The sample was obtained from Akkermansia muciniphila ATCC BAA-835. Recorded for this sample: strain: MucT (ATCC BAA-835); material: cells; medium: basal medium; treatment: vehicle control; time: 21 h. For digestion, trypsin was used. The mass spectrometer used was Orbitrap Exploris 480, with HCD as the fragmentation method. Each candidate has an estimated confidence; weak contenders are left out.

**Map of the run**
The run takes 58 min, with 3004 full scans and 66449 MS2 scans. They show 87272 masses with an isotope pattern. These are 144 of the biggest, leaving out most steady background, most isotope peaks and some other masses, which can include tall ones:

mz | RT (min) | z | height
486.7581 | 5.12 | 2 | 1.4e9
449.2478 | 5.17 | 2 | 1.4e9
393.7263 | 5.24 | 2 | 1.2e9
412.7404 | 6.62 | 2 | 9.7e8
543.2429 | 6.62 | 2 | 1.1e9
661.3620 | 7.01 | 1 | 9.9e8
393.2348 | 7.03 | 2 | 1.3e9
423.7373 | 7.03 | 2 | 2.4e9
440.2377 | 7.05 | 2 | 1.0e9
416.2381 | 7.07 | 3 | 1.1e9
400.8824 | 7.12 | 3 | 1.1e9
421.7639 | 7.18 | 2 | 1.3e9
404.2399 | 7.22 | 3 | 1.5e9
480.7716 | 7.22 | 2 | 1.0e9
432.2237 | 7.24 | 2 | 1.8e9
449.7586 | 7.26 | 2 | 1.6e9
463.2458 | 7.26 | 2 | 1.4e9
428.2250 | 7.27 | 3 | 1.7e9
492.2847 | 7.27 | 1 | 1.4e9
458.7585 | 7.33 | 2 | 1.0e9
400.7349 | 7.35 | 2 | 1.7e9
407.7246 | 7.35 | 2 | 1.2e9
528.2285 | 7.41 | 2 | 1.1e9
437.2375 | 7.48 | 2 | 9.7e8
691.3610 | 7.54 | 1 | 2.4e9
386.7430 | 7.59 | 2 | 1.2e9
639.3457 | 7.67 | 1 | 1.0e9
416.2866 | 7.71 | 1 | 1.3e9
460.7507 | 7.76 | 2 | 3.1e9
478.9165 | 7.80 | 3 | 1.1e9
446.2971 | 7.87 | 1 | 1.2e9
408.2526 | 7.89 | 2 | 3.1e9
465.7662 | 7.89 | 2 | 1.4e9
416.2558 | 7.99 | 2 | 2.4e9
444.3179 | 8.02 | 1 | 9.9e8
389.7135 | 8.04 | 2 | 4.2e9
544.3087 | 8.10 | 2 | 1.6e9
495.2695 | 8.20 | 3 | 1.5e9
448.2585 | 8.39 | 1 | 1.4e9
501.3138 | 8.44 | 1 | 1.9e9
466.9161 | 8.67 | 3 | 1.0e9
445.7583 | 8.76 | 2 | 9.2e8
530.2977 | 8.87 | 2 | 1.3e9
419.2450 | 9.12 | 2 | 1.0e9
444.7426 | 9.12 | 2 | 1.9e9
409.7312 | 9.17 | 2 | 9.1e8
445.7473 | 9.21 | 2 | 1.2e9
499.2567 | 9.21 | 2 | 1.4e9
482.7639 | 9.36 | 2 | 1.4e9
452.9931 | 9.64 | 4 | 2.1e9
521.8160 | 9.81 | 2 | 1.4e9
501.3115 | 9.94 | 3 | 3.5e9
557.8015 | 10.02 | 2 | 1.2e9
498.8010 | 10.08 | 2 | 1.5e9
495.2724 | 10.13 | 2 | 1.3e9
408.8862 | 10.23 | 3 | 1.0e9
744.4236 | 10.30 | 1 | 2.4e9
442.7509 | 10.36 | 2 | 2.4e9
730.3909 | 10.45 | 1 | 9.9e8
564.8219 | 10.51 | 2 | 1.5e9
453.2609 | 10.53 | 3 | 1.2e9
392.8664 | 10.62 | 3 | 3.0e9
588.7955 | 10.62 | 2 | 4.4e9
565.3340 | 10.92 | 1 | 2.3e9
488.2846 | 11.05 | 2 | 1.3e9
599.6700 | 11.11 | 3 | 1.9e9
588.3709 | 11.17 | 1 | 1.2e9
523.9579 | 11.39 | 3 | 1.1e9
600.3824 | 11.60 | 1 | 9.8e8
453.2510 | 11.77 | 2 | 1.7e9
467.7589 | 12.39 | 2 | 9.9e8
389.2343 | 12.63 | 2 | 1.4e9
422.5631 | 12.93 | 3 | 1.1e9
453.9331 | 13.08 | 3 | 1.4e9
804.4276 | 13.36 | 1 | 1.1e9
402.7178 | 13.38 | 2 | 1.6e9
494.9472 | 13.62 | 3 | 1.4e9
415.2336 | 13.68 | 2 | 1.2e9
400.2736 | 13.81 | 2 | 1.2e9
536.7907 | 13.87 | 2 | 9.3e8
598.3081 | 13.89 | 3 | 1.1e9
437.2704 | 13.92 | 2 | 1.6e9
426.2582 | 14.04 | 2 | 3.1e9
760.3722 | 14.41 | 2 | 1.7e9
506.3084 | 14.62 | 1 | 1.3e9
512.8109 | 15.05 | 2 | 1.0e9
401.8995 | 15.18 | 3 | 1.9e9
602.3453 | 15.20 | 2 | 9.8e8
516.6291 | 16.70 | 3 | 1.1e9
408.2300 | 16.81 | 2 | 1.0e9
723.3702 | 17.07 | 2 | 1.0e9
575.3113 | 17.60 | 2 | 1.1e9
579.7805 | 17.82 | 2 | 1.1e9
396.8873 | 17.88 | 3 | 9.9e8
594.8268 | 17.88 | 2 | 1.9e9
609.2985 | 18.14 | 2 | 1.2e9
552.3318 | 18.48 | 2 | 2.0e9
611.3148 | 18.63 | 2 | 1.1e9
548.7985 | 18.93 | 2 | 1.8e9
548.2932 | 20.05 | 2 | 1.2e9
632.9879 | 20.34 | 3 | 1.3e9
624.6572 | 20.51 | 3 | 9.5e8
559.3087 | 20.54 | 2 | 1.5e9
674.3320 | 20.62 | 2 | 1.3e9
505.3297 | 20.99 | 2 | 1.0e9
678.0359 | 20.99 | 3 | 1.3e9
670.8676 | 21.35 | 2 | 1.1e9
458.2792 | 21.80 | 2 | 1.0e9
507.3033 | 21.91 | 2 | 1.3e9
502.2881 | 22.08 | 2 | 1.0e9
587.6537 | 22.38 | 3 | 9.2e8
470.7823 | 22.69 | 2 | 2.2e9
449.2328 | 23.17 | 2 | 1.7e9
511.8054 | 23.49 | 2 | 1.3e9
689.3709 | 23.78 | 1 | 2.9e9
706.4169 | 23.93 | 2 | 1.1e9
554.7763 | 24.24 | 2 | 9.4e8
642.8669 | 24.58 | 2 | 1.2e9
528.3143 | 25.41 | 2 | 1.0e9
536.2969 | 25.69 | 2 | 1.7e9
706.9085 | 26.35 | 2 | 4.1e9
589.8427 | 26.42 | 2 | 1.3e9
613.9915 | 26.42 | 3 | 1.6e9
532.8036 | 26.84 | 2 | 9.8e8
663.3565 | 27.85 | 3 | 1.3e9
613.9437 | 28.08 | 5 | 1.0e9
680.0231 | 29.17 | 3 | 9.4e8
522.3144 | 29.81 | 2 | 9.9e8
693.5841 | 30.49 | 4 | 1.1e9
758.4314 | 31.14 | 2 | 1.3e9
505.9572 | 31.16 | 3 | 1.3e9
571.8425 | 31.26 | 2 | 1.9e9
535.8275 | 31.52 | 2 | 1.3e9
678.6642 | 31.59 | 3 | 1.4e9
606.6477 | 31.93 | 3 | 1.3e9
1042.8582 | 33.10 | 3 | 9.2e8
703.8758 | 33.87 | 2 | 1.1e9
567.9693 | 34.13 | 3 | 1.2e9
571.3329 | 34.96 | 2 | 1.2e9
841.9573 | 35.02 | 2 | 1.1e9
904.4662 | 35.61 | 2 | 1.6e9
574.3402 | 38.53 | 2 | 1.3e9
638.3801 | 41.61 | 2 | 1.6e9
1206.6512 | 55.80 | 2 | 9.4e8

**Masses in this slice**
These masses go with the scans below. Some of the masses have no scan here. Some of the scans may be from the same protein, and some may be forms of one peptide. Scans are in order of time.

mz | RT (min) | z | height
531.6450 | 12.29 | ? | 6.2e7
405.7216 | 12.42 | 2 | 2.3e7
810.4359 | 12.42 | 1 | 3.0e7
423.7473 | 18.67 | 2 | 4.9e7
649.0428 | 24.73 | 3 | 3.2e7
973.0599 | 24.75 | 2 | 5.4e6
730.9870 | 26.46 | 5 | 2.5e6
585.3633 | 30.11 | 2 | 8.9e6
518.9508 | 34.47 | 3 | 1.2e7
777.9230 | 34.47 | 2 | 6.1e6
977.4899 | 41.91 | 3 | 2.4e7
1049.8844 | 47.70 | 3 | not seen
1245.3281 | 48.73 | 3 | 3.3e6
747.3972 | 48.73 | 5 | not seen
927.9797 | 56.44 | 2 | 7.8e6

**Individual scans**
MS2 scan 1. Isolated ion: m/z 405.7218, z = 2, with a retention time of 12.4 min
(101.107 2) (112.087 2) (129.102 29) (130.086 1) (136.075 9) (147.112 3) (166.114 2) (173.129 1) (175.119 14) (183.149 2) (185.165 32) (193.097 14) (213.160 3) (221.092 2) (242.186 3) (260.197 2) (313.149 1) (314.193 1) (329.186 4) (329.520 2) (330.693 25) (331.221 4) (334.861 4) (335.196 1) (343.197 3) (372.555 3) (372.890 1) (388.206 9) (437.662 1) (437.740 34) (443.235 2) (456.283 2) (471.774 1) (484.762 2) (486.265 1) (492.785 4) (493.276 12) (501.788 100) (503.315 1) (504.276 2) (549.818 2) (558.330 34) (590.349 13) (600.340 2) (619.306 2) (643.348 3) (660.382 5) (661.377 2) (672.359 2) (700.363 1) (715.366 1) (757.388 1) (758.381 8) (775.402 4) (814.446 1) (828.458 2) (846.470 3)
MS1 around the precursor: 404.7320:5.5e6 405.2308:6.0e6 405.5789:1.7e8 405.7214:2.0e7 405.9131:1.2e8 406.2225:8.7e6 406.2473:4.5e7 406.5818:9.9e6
Peak identities: 147.112 is y1 +K, 260.197 is y2 +I, 503.315 is y5 +GSV, 590.349 is y6 +S, 221.092 is b2 +GY, 129.102 is y1-H2O, 130.086 is y1-NH3, 242.186 is y2-H2O, 193.097 is a2, 101.107 is immonium K, 136.075 is immonium Y
Proposed peptide: GYSGSVIK (90%)
Source protein: AsmA-like C-terminal domain-containing protein (Amuc_1639, B2UM15)

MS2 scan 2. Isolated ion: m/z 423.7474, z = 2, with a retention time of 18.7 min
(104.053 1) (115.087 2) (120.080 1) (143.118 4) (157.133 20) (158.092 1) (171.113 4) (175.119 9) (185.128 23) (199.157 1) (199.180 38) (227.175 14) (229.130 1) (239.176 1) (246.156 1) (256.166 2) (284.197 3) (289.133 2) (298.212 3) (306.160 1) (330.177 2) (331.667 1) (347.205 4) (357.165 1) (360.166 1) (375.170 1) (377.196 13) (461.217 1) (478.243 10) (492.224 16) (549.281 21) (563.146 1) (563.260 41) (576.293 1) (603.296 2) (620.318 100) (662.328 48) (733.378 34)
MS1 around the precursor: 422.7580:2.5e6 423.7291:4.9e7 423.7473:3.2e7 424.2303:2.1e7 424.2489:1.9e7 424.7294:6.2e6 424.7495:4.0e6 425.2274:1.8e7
Peak identities: 175.119 is y1 +R, 246.156 is y2 +A, 347.205 is y3 +T, 478.243 is y4 +M, 549.281 is y5 +A, 620.318 is y6 +A, 227.175 is b2 +LL, 298.212 is b3 +A, 158.092 is y1-NH3, 229.130 is y2-NH3, 330.177 is y3-NH3, 461.217 is y4-NH3, 603.296 is y6-NH3, 199.180 is a2, 256.166 is internal LAA, 375.170 is internal AAMT, 104.053 is immonium M
Proposed peptide: LLAAMTAR (99%)
Source protein: AsmA-like C-terminal domain-containing protein (Amuc_1639, B2UM15)
Further peaks fit a co-eluting peptide: LAVADAMR, charge 2, m/z 423.73; its peaks: 185.128 is b2, 284.197 is b3, 306.160 is y2, 377.196 is y3, 492.224 is y4, 563.260 is y5, 662.328 is y6

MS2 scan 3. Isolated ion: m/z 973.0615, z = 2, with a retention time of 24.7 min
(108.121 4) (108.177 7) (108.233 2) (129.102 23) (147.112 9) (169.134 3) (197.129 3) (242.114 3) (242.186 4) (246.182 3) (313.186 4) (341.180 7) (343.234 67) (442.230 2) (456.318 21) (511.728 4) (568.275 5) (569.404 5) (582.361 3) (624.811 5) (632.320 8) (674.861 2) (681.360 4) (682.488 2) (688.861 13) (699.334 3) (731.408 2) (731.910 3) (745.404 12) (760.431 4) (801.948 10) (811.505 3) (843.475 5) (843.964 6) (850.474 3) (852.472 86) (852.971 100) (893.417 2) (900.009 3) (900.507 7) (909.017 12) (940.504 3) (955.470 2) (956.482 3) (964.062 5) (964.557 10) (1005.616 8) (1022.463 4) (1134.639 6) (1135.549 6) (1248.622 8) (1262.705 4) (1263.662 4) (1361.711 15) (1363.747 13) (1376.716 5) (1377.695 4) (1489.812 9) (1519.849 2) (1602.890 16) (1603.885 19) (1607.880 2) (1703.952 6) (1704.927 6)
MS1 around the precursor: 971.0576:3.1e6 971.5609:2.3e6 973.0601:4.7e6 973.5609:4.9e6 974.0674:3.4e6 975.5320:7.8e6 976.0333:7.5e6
Peak identities: 147.112 is y1 +K, 246.182 is y2 +V, 343.234 is y3 +P, 456.318 is y4 +L, 569.404 is y5 +I, 682.488 is y6 +I, 1005.616 is y9 +GHE, 1134.639 is y10 +E, 1262.705 is y11 +Q, 1363.747 is y12 +T, 731.910 is y13^2 +V, 1519.849 is y14 +G, 760.431 is y14^2, 1703.952 is y16 +PS, 852.472 is y16^2, 909.017 is y17^2 +L, 242.186 is b2 +KL, 582.361 is b6, 940.504 is b9 +TQE, 632.320 is b12^2 +GHE, 1376.716 is b13 +I, 688.861 is b13^2, 1489.812 is b14 +I, 745.404 is b14^2, 1602.890 is b15 +L, 801.948 is b15^2, 850.474 is b16^2 +P, 900.009 is b17^2 +V, 129.102 is y1-H2O, 843.475 is y16-H2O^2, 843.964 is y16-NH3^2, 900.507 is y17-NH3^2, 964.062 is precursor-H2O^2, 964.557 is precursor-NH3^2, 169.134 is internal PV-CO, 197.129 is internal PV, 242.114 is internal PSG, 341.180 is internal PSGV, 442.230 is internal PSGVT, 852.971 is y16^2 M+1, 1603.885 is b15 M+1
Proposed peptide: KLPSGVTQEGHEIILPVK (99%)
Source protein: AsmA-like C-terminal domain-containing protein (Amuc_1639, B2UM15)

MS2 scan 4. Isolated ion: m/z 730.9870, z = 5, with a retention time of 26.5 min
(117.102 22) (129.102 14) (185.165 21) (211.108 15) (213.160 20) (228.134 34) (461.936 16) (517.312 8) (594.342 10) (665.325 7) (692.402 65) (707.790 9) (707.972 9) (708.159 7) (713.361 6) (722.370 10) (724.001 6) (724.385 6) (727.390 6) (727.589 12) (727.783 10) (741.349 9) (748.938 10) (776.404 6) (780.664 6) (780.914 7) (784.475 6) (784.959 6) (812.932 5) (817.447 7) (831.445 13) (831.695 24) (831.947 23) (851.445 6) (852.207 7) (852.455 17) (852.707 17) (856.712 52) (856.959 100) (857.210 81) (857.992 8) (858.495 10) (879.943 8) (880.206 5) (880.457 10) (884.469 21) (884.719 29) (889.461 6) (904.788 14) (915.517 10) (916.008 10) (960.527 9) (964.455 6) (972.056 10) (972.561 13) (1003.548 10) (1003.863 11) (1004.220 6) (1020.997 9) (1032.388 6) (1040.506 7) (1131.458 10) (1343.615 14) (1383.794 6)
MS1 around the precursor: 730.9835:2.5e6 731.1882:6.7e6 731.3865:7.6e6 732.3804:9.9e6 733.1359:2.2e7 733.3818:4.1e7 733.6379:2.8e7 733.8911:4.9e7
Peak identities: 594.342 is y10^2, 1383.794 is y12 +PV, 692.402 is y12^2, 461.936 is y12^3, 748.938 is y13^2 +L, 784.475 is y14^2 +A, 857.992 is y15^2 +F, 915.517 is y16^2 +D, 972.056 is y17^2 +L, 960.527 is y25^3, 1003.548 is y26^3 +E, 228.134 is b2 +VQ, 889.461 is b24^3, 129.102 is y1-H2O, 211.108 is b2-NH3, 727.390 is precursor-H2O^5, 727.589 is precursor-NH3^5, 727.783 is precursor-NH3^5 M+1, 858.495 is y15^2 M+1, 972.561 is y17^2 M+1
Proposed peptide: VQTGEQEGDEKHELKLDFALPVTTEQKRPSLK (90%)
Source protein: AsmA-like C-terminal domain-containing protein (Amuc_1639, B2UM15)

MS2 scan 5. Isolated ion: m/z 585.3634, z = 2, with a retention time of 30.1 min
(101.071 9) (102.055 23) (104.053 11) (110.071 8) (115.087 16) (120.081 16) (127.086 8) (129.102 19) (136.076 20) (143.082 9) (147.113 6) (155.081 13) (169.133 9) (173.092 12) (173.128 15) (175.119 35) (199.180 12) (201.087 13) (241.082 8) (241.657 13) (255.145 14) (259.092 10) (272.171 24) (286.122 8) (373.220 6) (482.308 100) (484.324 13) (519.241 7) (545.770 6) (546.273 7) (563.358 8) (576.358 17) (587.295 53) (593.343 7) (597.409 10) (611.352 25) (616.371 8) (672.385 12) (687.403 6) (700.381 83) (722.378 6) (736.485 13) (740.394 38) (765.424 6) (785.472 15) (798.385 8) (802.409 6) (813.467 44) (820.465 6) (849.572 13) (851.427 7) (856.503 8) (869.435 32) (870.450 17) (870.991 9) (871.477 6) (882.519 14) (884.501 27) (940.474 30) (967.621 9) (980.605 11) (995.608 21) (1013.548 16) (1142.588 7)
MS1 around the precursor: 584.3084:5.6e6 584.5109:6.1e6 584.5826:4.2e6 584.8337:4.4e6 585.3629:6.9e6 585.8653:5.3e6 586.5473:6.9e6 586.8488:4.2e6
Peak identities: 175.119 is y1 +R, 484.324 is y4 +PVL, 597.409 is y5 +L, 173.092 is b2 +AT, 882.519 is b8, 995.608 is b9 +L, 736.485 is y6-NH3, 849.572 is y7-NH3, 980.605 is y8-NH3, 155.081 is b2-H2O, 286.122 is b3-H2O, 576.358 is precursor-H2O^2, 104.053 is immonium M
Proposed peptide: ATMIRLPVLR (50%); else ATMLRLPVLR (50%)
The sequence fits with Ile and with Leu.
Source protein: AsmA-like C-terminal domain-containing protein (Amuc_1639, B2UM15)
Further peaks fit a co-eluting peptide: VRAMEILAEEEPLPR, charge 3, m/z 584.98; its peaks: 272.171 is y2, 482.308 is y4, 587.295 is b5, 611.352 is y5, 700.381 is b6, 740.394 is y6, 813.467 is b7, 869.435 is y7, 884.501 is b8, 940.474 is y8, 1013.548 is b9, 1142.588 is b10

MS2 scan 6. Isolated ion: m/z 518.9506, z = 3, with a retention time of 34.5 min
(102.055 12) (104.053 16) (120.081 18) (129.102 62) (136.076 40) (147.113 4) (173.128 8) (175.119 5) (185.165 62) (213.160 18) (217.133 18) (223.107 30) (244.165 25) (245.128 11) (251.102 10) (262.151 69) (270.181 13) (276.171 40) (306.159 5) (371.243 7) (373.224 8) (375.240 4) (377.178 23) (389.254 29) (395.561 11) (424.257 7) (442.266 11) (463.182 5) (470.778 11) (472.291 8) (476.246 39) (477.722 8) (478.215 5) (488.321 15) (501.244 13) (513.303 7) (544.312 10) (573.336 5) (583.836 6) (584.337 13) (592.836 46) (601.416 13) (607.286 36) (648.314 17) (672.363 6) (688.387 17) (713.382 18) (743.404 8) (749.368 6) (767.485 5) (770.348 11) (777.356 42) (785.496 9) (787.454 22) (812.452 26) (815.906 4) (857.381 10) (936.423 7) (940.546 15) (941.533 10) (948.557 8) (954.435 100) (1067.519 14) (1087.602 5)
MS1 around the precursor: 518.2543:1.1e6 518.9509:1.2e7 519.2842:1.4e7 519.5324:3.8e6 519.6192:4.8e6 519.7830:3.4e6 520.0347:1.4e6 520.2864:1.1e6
Peak identities: 175.119 is y1 +R, 262.151 is y2 +S, 377.178 is y3 +D, 476.246 is y4 +V, 607.286 is y5 +M, 770.348 is y6 +Y, 857.381 is y7 +S, 954.435 is y8 +P, 477.722 is y8^2, 1067.519 is y9 +I, 213.160 is b2 +LV, 488.321 is b4 +FK, 785.496 is b7 +IPS, 948.557 is b8 +Y, 245.128 is y2-NH3, 936.423 is y8-H2O, 767.485 is b7-H2O, 185.165 is a2, 223.107 is internal SY-CO, 251.102 is internal SY, 276.171 is internal FK, 375.240 is internal VFK, 389.254 is internal FKI, 104.053 is immonium M, 120.081 is immonium F, 136.076 is immonium Y
Proposed peptide: LVFKIPSYMVDSR (99%)
Source protein: AsmA-like C-terminal domain-containing protein (Amuc_1639, B2UM15)
Further peaks fit a co-eluting peptide: KWADFEIPFKVEAAPTPK, charge 4, m/z 519.28; its peaks: 147.113 is y1, 244.165 is y2, 442.266 is y4, 501.244 is b4, 513.303 is y5, 584.337 is y6, 648.314 is b5, 713.382 is y7, 777.356 is b6, 812.452 is y8, 940.546 is y9

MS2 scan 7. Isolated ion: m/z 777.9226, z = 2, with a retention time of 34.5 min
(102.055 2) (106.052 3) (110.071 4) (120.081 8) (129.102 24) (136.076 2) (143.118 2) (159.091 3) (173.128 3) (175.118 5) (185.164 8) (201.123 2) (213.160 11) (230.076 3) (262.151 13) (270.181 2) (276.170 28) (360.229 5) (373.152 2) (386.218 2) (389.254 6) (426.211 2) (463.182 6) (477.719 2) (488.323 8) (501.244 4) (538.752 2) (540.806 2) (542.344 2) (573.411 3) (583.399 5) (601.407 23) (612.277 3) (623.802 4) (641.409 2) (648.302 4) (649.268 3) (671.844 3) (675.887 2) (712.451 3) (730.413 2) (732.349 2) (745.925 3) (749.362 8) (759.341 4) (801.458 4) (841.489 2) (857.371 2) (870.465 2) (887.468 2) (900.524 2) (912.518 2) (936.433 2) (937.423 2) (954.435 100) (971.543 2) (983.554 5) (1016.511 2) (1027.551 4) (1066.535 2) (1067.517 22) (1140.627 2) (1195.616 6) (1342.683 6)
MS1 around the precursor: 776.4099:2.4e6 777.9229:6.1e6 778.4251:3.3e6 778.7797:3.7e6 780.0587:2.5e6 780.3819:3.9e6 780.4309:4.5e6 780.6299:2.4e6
Same neutral mass as scan 6, at another charge and at about the same time. The peaks in common include scan 6's b2, b4, y1, y2, y8, y8^2 and y9.
Peak identities: 175.118 is y1 +R, 262.151 is y2 +S, 954.435 is y8, 477.719 is y8^2, 1067.517 is y9 +I, 1195.616 is y10 +K, 1342.683 is y11 +F, 671.844 is y11^2, 213.160 is b2 +LV, 360.229 is b3 +F, 488.323 is b4 +K, 601.407 is b5 +I, 583.399 is b5-H2O, 185.164 is a2, 573.411 is a5, 276.170 is internal FK, 389.254 is internal FKI, 120.081 is immonium F, 136.076 is immonium Y
Proposed peptide: LVFKIPSYMVDSR (99%)
Source protein: AsmA-like C-terminal domain-containing protein (Amuc_1639, B2UM15)
Further peaks fit a co-eluting peptide: KREVEDLLPLLDAEAVAARPK, charge 3, m/z 778.45; its peaks: 542.344 is y5, 641.409 is y6, 841.489 is y8, 870.465 is b7, 983.554 is b8, 1027.551 is y10

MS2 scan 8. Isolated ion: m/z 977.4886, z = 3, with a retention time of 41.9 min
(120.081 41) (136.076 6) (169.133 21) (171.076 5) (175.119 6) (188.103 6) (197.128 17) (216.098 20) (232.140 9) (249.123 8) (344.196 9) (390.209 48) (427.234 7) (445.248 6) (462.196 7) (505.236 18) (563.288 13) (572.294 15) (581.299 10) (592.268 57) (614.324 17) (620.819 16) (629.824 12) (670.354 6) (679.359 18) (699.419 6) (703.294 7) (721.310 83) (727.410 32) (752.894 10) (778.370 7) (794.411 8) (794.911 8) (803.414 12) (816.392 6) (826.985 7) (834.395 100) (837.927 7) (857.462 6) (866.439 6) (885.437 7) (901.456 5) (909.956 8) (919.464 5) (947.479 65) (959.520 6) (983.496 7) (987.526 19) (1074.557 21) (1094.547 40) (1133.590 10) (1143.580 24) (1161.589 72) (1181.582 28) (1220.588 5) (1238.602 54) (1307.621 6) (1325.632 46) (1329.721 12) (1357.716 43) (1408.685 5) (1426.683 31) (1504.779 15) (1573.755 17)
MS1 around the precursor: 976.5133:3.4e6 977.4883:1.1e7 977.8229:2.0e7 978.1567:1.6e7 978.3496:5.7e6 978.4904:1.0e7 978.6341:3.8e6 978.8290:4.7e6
Peak identities: 175.119 is y1 +R, 232.140 is y2 +G, 390.209 is y4 +GT, 505.236 is y5 +D, 592.268 is y6 +S, 721.310 is y7 +E, 834.395 is y8 +L, 947.479 is y9 +L, 1094.547 is y10 +F, 1181.582 is y11 +S, 1238.602 is y12 +G, 1325.632 is y13 +S, 1426.683 is y14 +T, 1573.755 is y15 +F, 885.437 is y17^2 +PV, 216.098 is b2 +NT, 614.324 is b5 +EIR, 727.410 is b6 +L, 987.526 is b8 +PY, 1074.557 is b9 +S, 1161.589 is b10 +S, 581.299 is b10^2, 629.824 is b11^2 +P, 1357.716 is b12 +V, 679.359 is b12^2, 1504.779 is b13 +F, 752.894 is b13^2, 803.414 is b14^2 +T, 703.294 is y7-H2O, 816.392 is y8-H2O, 1220.588 is y12-H2O, 1307.621 is y13-H2O, 778.370 is y15-H2O^2, 1143.580 is b10-H2O, 572.294 is b10-H2O^2, 620.819 is b11-H2O^2, 670.354 is b12-H2O^2, 794.411 is b14-H2O^2, 794.911 is b14-NH3^2, 837.927 is b15-H2O^2, 866.439 is b16-H2O^2, 909.956 is b17-H2O^2, 983.496 is b18-H2O^2, 188.103 is a2, 699.419 is a6, 1133.590 is a10, 1329.721 is a12, 169.133 is internal PV-CO, 197.128 is internal PV, 249.123 is internal FT, 344.196 is internal PVF, 120.081 is immonium F, 136.076 is immonium Y
Proposed peptide: NTEIRLPYSSPVFTSGSFLLESDGTGR (99%)
Source protein: AsmA-like C-terminal domain-containing protein (Amuc_1639, B2UM15)

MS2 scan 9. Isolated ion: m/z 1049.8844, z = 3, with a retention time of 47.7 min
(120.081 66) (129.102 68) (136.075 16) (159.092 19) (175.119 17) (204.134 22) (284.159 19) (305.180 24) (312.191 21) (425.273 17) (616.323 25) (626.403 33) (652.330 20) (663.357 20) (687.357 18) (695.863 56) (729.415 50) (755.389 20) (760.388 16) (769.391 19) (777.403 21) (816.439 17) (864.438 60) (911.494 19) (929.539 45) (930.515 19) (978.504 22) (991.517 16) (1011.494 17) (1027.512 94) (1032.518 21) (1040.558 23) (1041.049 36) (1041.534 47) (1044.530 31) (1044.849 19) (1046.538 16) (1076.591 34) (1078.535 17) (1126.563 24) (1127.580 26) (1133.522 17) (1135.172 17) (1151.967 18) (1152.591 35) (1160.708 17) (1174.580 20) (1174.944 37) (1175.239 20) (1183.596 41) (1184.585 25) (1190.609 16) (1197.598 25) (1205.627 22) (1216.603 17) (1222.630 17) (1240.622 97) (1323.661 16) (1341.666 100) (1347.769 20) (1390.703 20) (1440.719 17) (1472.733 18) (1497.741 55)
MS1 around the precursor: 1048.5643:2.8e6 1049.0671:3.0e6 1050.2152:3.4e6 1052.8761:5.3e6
Peak identities: 204.134 is y2 +GK, 305.180 is y3 +T, 663.357 is y7, 777.403 is y8 +N, 864.438 is y9 +S, 1027.512 is y10 +Y, 1126.563 is y11 +V, 1183.596 is y12 +G, 1240.622 is y13 +G, 1341.666 is y14 +T, 1440.719 is y15 +V, 1497.741 is y16 +G, 616.323 is b6, 729.415 is b7 +I, 816.439 is b8 +S, 929.539 is b9 +L, 1076.591 is b10 +F, 1205.627 is b11 +E, 1390.703 is b13 +QG, 695.863 is b13^2, 769.391 is b14^2 +F, 1472.733 is b29^2, 129.102 is y1-H2O, 760.388 is y8-NH3, 1323.661 is y14-H2O, 911.494 is b9-H2O, 687.357 is b13-NH3^2, 120.081 is immonium F, 136.075 is immonium Y
Proposed peptide: SASLKEISLFEQGFLGVTGGVYSNGTSLTGK (99%)
Source protein: AsmA-like C-terminal domain-containing protein (Amuc_1639, B2UM15)

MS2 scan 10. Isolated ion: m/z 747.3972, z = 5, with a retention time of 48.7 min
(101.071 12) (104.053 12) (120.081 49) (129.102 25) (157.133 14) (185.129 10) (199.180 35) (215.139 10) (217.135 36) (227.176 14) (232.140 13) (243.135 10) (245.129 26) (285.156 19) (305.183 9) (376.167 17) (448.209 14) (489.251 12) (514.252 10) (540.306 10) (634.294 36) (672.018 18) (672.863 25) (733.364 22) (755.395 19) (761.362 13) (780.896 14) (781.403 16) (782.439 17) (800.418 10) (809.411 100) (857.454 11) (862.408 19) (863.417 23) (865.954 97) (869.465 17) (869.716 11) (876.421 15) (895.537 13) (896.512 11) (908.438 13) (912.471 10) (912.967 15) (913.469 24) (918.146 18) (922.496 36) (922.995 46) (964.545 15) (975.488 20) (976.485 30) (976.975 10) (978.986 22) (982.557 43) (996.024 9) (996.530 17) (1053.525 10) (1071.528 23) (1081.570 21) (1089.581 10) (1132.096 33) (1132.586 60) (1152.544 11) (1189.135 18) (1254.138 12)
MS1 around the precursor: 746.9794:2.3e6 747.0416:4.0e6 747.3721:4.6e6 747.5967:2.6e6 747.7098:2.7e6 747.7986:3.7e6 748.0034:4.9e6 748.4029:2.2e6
Peak identities: 305.183 is y3 +TGK, 672.863 is y11^2, 780.896 is y13^2 +TD, 809.411 is y14^2 +G, 865.954 is y15^2 +L, 922.496 is y16^2 +L, 996.024 is y17^2 +F, 1081.570 is y19^2 +GN, 1132.096 is y20^2 +T, 1254.138 is y22^2 +MI, 227.176 is b2 +LL, 782.439 is b7, 895.537 is b8 +L, 982.557 is b9 +S, 540.306 is b10^2 +P, 129.102 is y1-H2O, 800.418 is y14-H2O^2, 857.454 is y15-NH3^2, 964.545 is b9-H2O, 199.180 is a2, 215.139 is internal IT, 217.135 is internal PF-CO, 245.129 is internal PF, 376.167 is internal PFM, 489.251 is internal PFMI, 514.252 is internal PTDLS, 101.071 is immonium Q, 104.053 is immonium M, 120.081 is immonium F, 781.403 is y13^2 M+1, 922.995 is y16^2 M+1, 996.530 is y17^2 M+1
Proposed peptide: LLNKPTDLSPFMITGNFLLGTDFRHQAWTLTGK (90%)
Source protein: AsmA-like C-terminal domain-containing protein (Amuc_1639, B2UM15)
Further peaks fit a co-eluting peptide: VGQMTDYDKLILEVWTDGR, charge 3, m/z 747.04; its peaks: 232.140 is y2, 285.156 is b3, 634.294 is y5, 733.364 is y6, 862.408 is y7, 975.488 is y8

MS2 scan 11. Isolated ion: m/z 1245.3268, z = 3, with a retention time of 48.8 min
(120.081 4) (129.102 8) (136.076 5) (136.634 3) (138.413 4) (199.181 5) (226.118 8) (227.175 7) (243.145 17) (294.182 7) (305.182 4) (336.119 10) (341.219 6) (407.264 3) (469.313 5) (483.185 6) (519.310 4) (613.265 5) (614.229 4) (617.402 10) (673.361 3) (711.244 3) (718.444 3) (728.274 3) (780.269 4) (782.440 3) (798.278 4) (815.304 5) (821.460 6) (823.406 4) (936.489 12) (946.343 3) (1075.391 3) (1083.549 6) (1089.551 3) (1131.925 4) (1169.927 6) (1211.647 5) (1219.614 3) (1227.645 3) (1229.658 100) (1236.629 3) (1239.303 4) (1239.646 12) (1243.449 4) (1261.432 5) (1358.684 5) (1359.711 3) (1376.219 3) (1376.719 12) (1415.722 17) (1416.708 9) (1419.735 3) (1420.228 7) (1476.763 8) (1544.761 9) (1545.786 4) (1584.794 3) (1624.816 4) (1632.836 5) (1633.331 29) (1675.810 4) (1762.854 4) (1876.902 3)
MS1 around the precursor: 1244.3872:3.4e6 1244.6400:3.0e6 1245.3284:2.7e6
Peak identities: 305.182 is y3 +TGK, 519.310 is y5 +TL, 673.361 is y11^2, 1376.719 is y24^2, 1420.228 is y25^2 +S, 1476.763 is y26^2 +L, 1584.794 is y28^2 +TD, 1633.331 is y29^2 +P, 1169.927 is y31^3 +NK, 227.175 is b2 +LL, 341.219 is b3 +N, 469.313 is b4 +K, 782.440 is b7 +PTD, 129.102 is y1-H2O, 1544.761 is y13-NH3, 1624.816 is y29-NH3^2, 936.489 is b17-H2O^2, 199.181 is a2, 1239.303 is precursor-H2O^3, 1239.646 is precursor-NH3^3, 120.081 is immonium F
Proposed peptide: LLNKPTDLSPFMITGNFLLGTDFRHQ(deam)AWTLTGK (25%); else LLNKPTDLSPFMITGN(deam)FLLGTDFRHQAWTLTGK (10%)
The doubt is over which residue is modified.
Source protein: AsmA-like C-terminal domain-containing protein (Amuc_1639, B2UM15), if the peptide is right

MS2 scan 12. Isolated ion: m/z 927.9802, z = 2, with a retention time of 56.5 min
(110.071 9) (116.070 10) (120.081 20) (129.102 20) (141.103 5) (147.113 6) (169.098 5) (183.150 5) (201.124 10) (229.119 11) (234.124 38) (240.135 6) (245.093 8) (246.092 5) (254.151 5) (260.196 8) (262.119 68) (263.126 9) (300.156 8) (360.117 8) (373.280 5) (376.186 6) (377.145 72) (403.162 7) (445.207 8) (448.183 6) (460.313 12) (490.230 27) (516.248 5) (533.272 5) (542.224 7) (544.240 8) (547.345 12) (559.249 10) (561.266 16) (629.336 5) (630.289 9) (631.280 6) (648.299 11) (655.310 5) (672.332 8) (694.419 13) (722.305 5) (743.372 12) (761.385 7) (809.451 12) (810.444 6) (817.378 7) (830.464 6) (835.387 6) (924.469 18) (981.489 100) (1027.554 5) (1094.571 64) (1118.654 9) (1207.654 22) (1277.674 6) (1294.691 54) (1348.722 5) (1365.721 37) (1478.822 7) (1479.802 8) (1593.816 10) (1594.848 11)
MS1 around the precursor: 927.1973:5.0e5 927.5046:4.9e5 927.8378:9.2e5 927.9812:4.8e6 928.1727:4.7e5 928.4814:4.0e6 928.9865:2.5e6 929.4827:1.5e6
Peak identities: 147.113 is y1 +K, 260.196 is y2 +L, 373.280 is y3 +L, 460.313 is y4 +S, 547.345 is y5 +S, 694.419 is y6 +F, 809.451 is y7 +D, 924.469 is y8 +D, 981.489 is y9 +G, 1094.571 is y10 +L, 1207.654 is y11 +L, 1294.691 is y12 +S, 1365.721 is y13 +A, 1478.822 is y14 +L, 1593.816 is y15 +D, 262.119 is b2 +NF, 377.145 is b3 +D, 490.230 is b4 +L, 561.266 is b5 +A, 648.299 is b6 +S, 761.385 is b7 +L, 129.102 is y1-H2O, 1277.674 is y12-NH3, 245.093 is b2-NH3, 360.117 is b3-NH3, 544.240 is b5-NH3, 630.289 is b6-H2O, 631.280 is b6-NH3, 743.372 is b7-H2O, 234.124 is a2, 533.272 is a5, 201.124 is internal SL, 229.119 is internal DL, 300.156 is internal DLA, 376.186 is internal FDL, 120.081 is immonium F
Proposed peptide: NFDLASLLGDDFSSLLK (99%)
Source protein: AsmA-like C-terminal domain-containing protein (Amuc_1639, B2UM15)

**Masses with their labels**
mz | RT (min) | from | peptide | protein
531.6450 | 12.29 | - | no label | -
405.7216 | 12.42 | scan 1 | GYSGSVIK | AsmA-like C-terminal domain-containing protein (B2UM15)
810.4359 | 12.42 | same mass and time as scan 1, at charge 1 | GYSGSVIK | AsmA-like C-terminal domain-containing protein (B2UM15)
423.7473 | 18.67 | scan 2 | LLAAMTAR | AsmA-like C-terminal domain-containing protein (B2UM15)
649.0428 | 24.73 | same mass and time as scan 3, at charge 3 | KLPSGVTQEGHEIILPVK | AsmA-like C-terminal domain-containing protein (B2UM15)
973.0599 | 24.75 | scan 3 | KLPSGVTQEGHEIILPVK | AsmA-like C-terminal domain-containing protein (B2UM15)
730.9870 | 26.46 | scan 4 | VQTGEQEGDEKHELKLDFALPVTTEQKRPSLK | AsmA-like C-terminal domain-containing protein (B2UM15)
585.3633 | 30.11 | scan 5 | ATMIRLPVLR (I or L uncertain) | AsmA-like C-terminal domain-containing protein (B2UM15)
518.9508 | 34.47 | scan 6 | LVFKIPSYMVDSR | AsmA-like C-terminal domain-containing protein (B2UM15)
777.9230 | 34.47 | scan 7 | LVFKIPSYMVDSR | AsmA-like C-terminal domain-containing protein (B2UM15)
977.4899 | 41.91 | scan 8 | NTEIRLPYSSPVFTSGSFLLESDGTGR | AsmA-like C-terminal domain-containing protein (B2UM15)
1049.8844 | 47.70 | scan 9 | SASLKEISLFEQGFLGVTGGVYSNGTSLTGK | AsmA-like C-terminal domain-containing protein (B2UM15)
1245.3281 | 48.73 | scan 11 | LLNKPTDLSPFMITGNFLLGTDFRHQ(deam)AWTLTGK (only a guess) | AsmA-like C-terminal domain-containing protein (B2UM15), if the peptide is right
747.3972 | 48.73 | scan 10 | LLNKPTDLSPFMITGNFLLGTDFRHQAWTLTGK | AsmA-like C-terminal domain-containing protein (B2UM15)
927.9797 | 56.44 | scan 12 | NFDLASLLGDDFSSLLK | AsmA-like C-terminal domain-containing protein (B2UM15)

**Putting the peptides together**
- Scans 1, 2, 3, 4, 5, 6, 7, 8, 9, 10 and 12: 10 peptides of AsmA-like C-terminal domain-containing protein (Amuc_1639, B2UM15). These scans cover residues 276-472 of its 527 residues. Scan 11 may belong here too.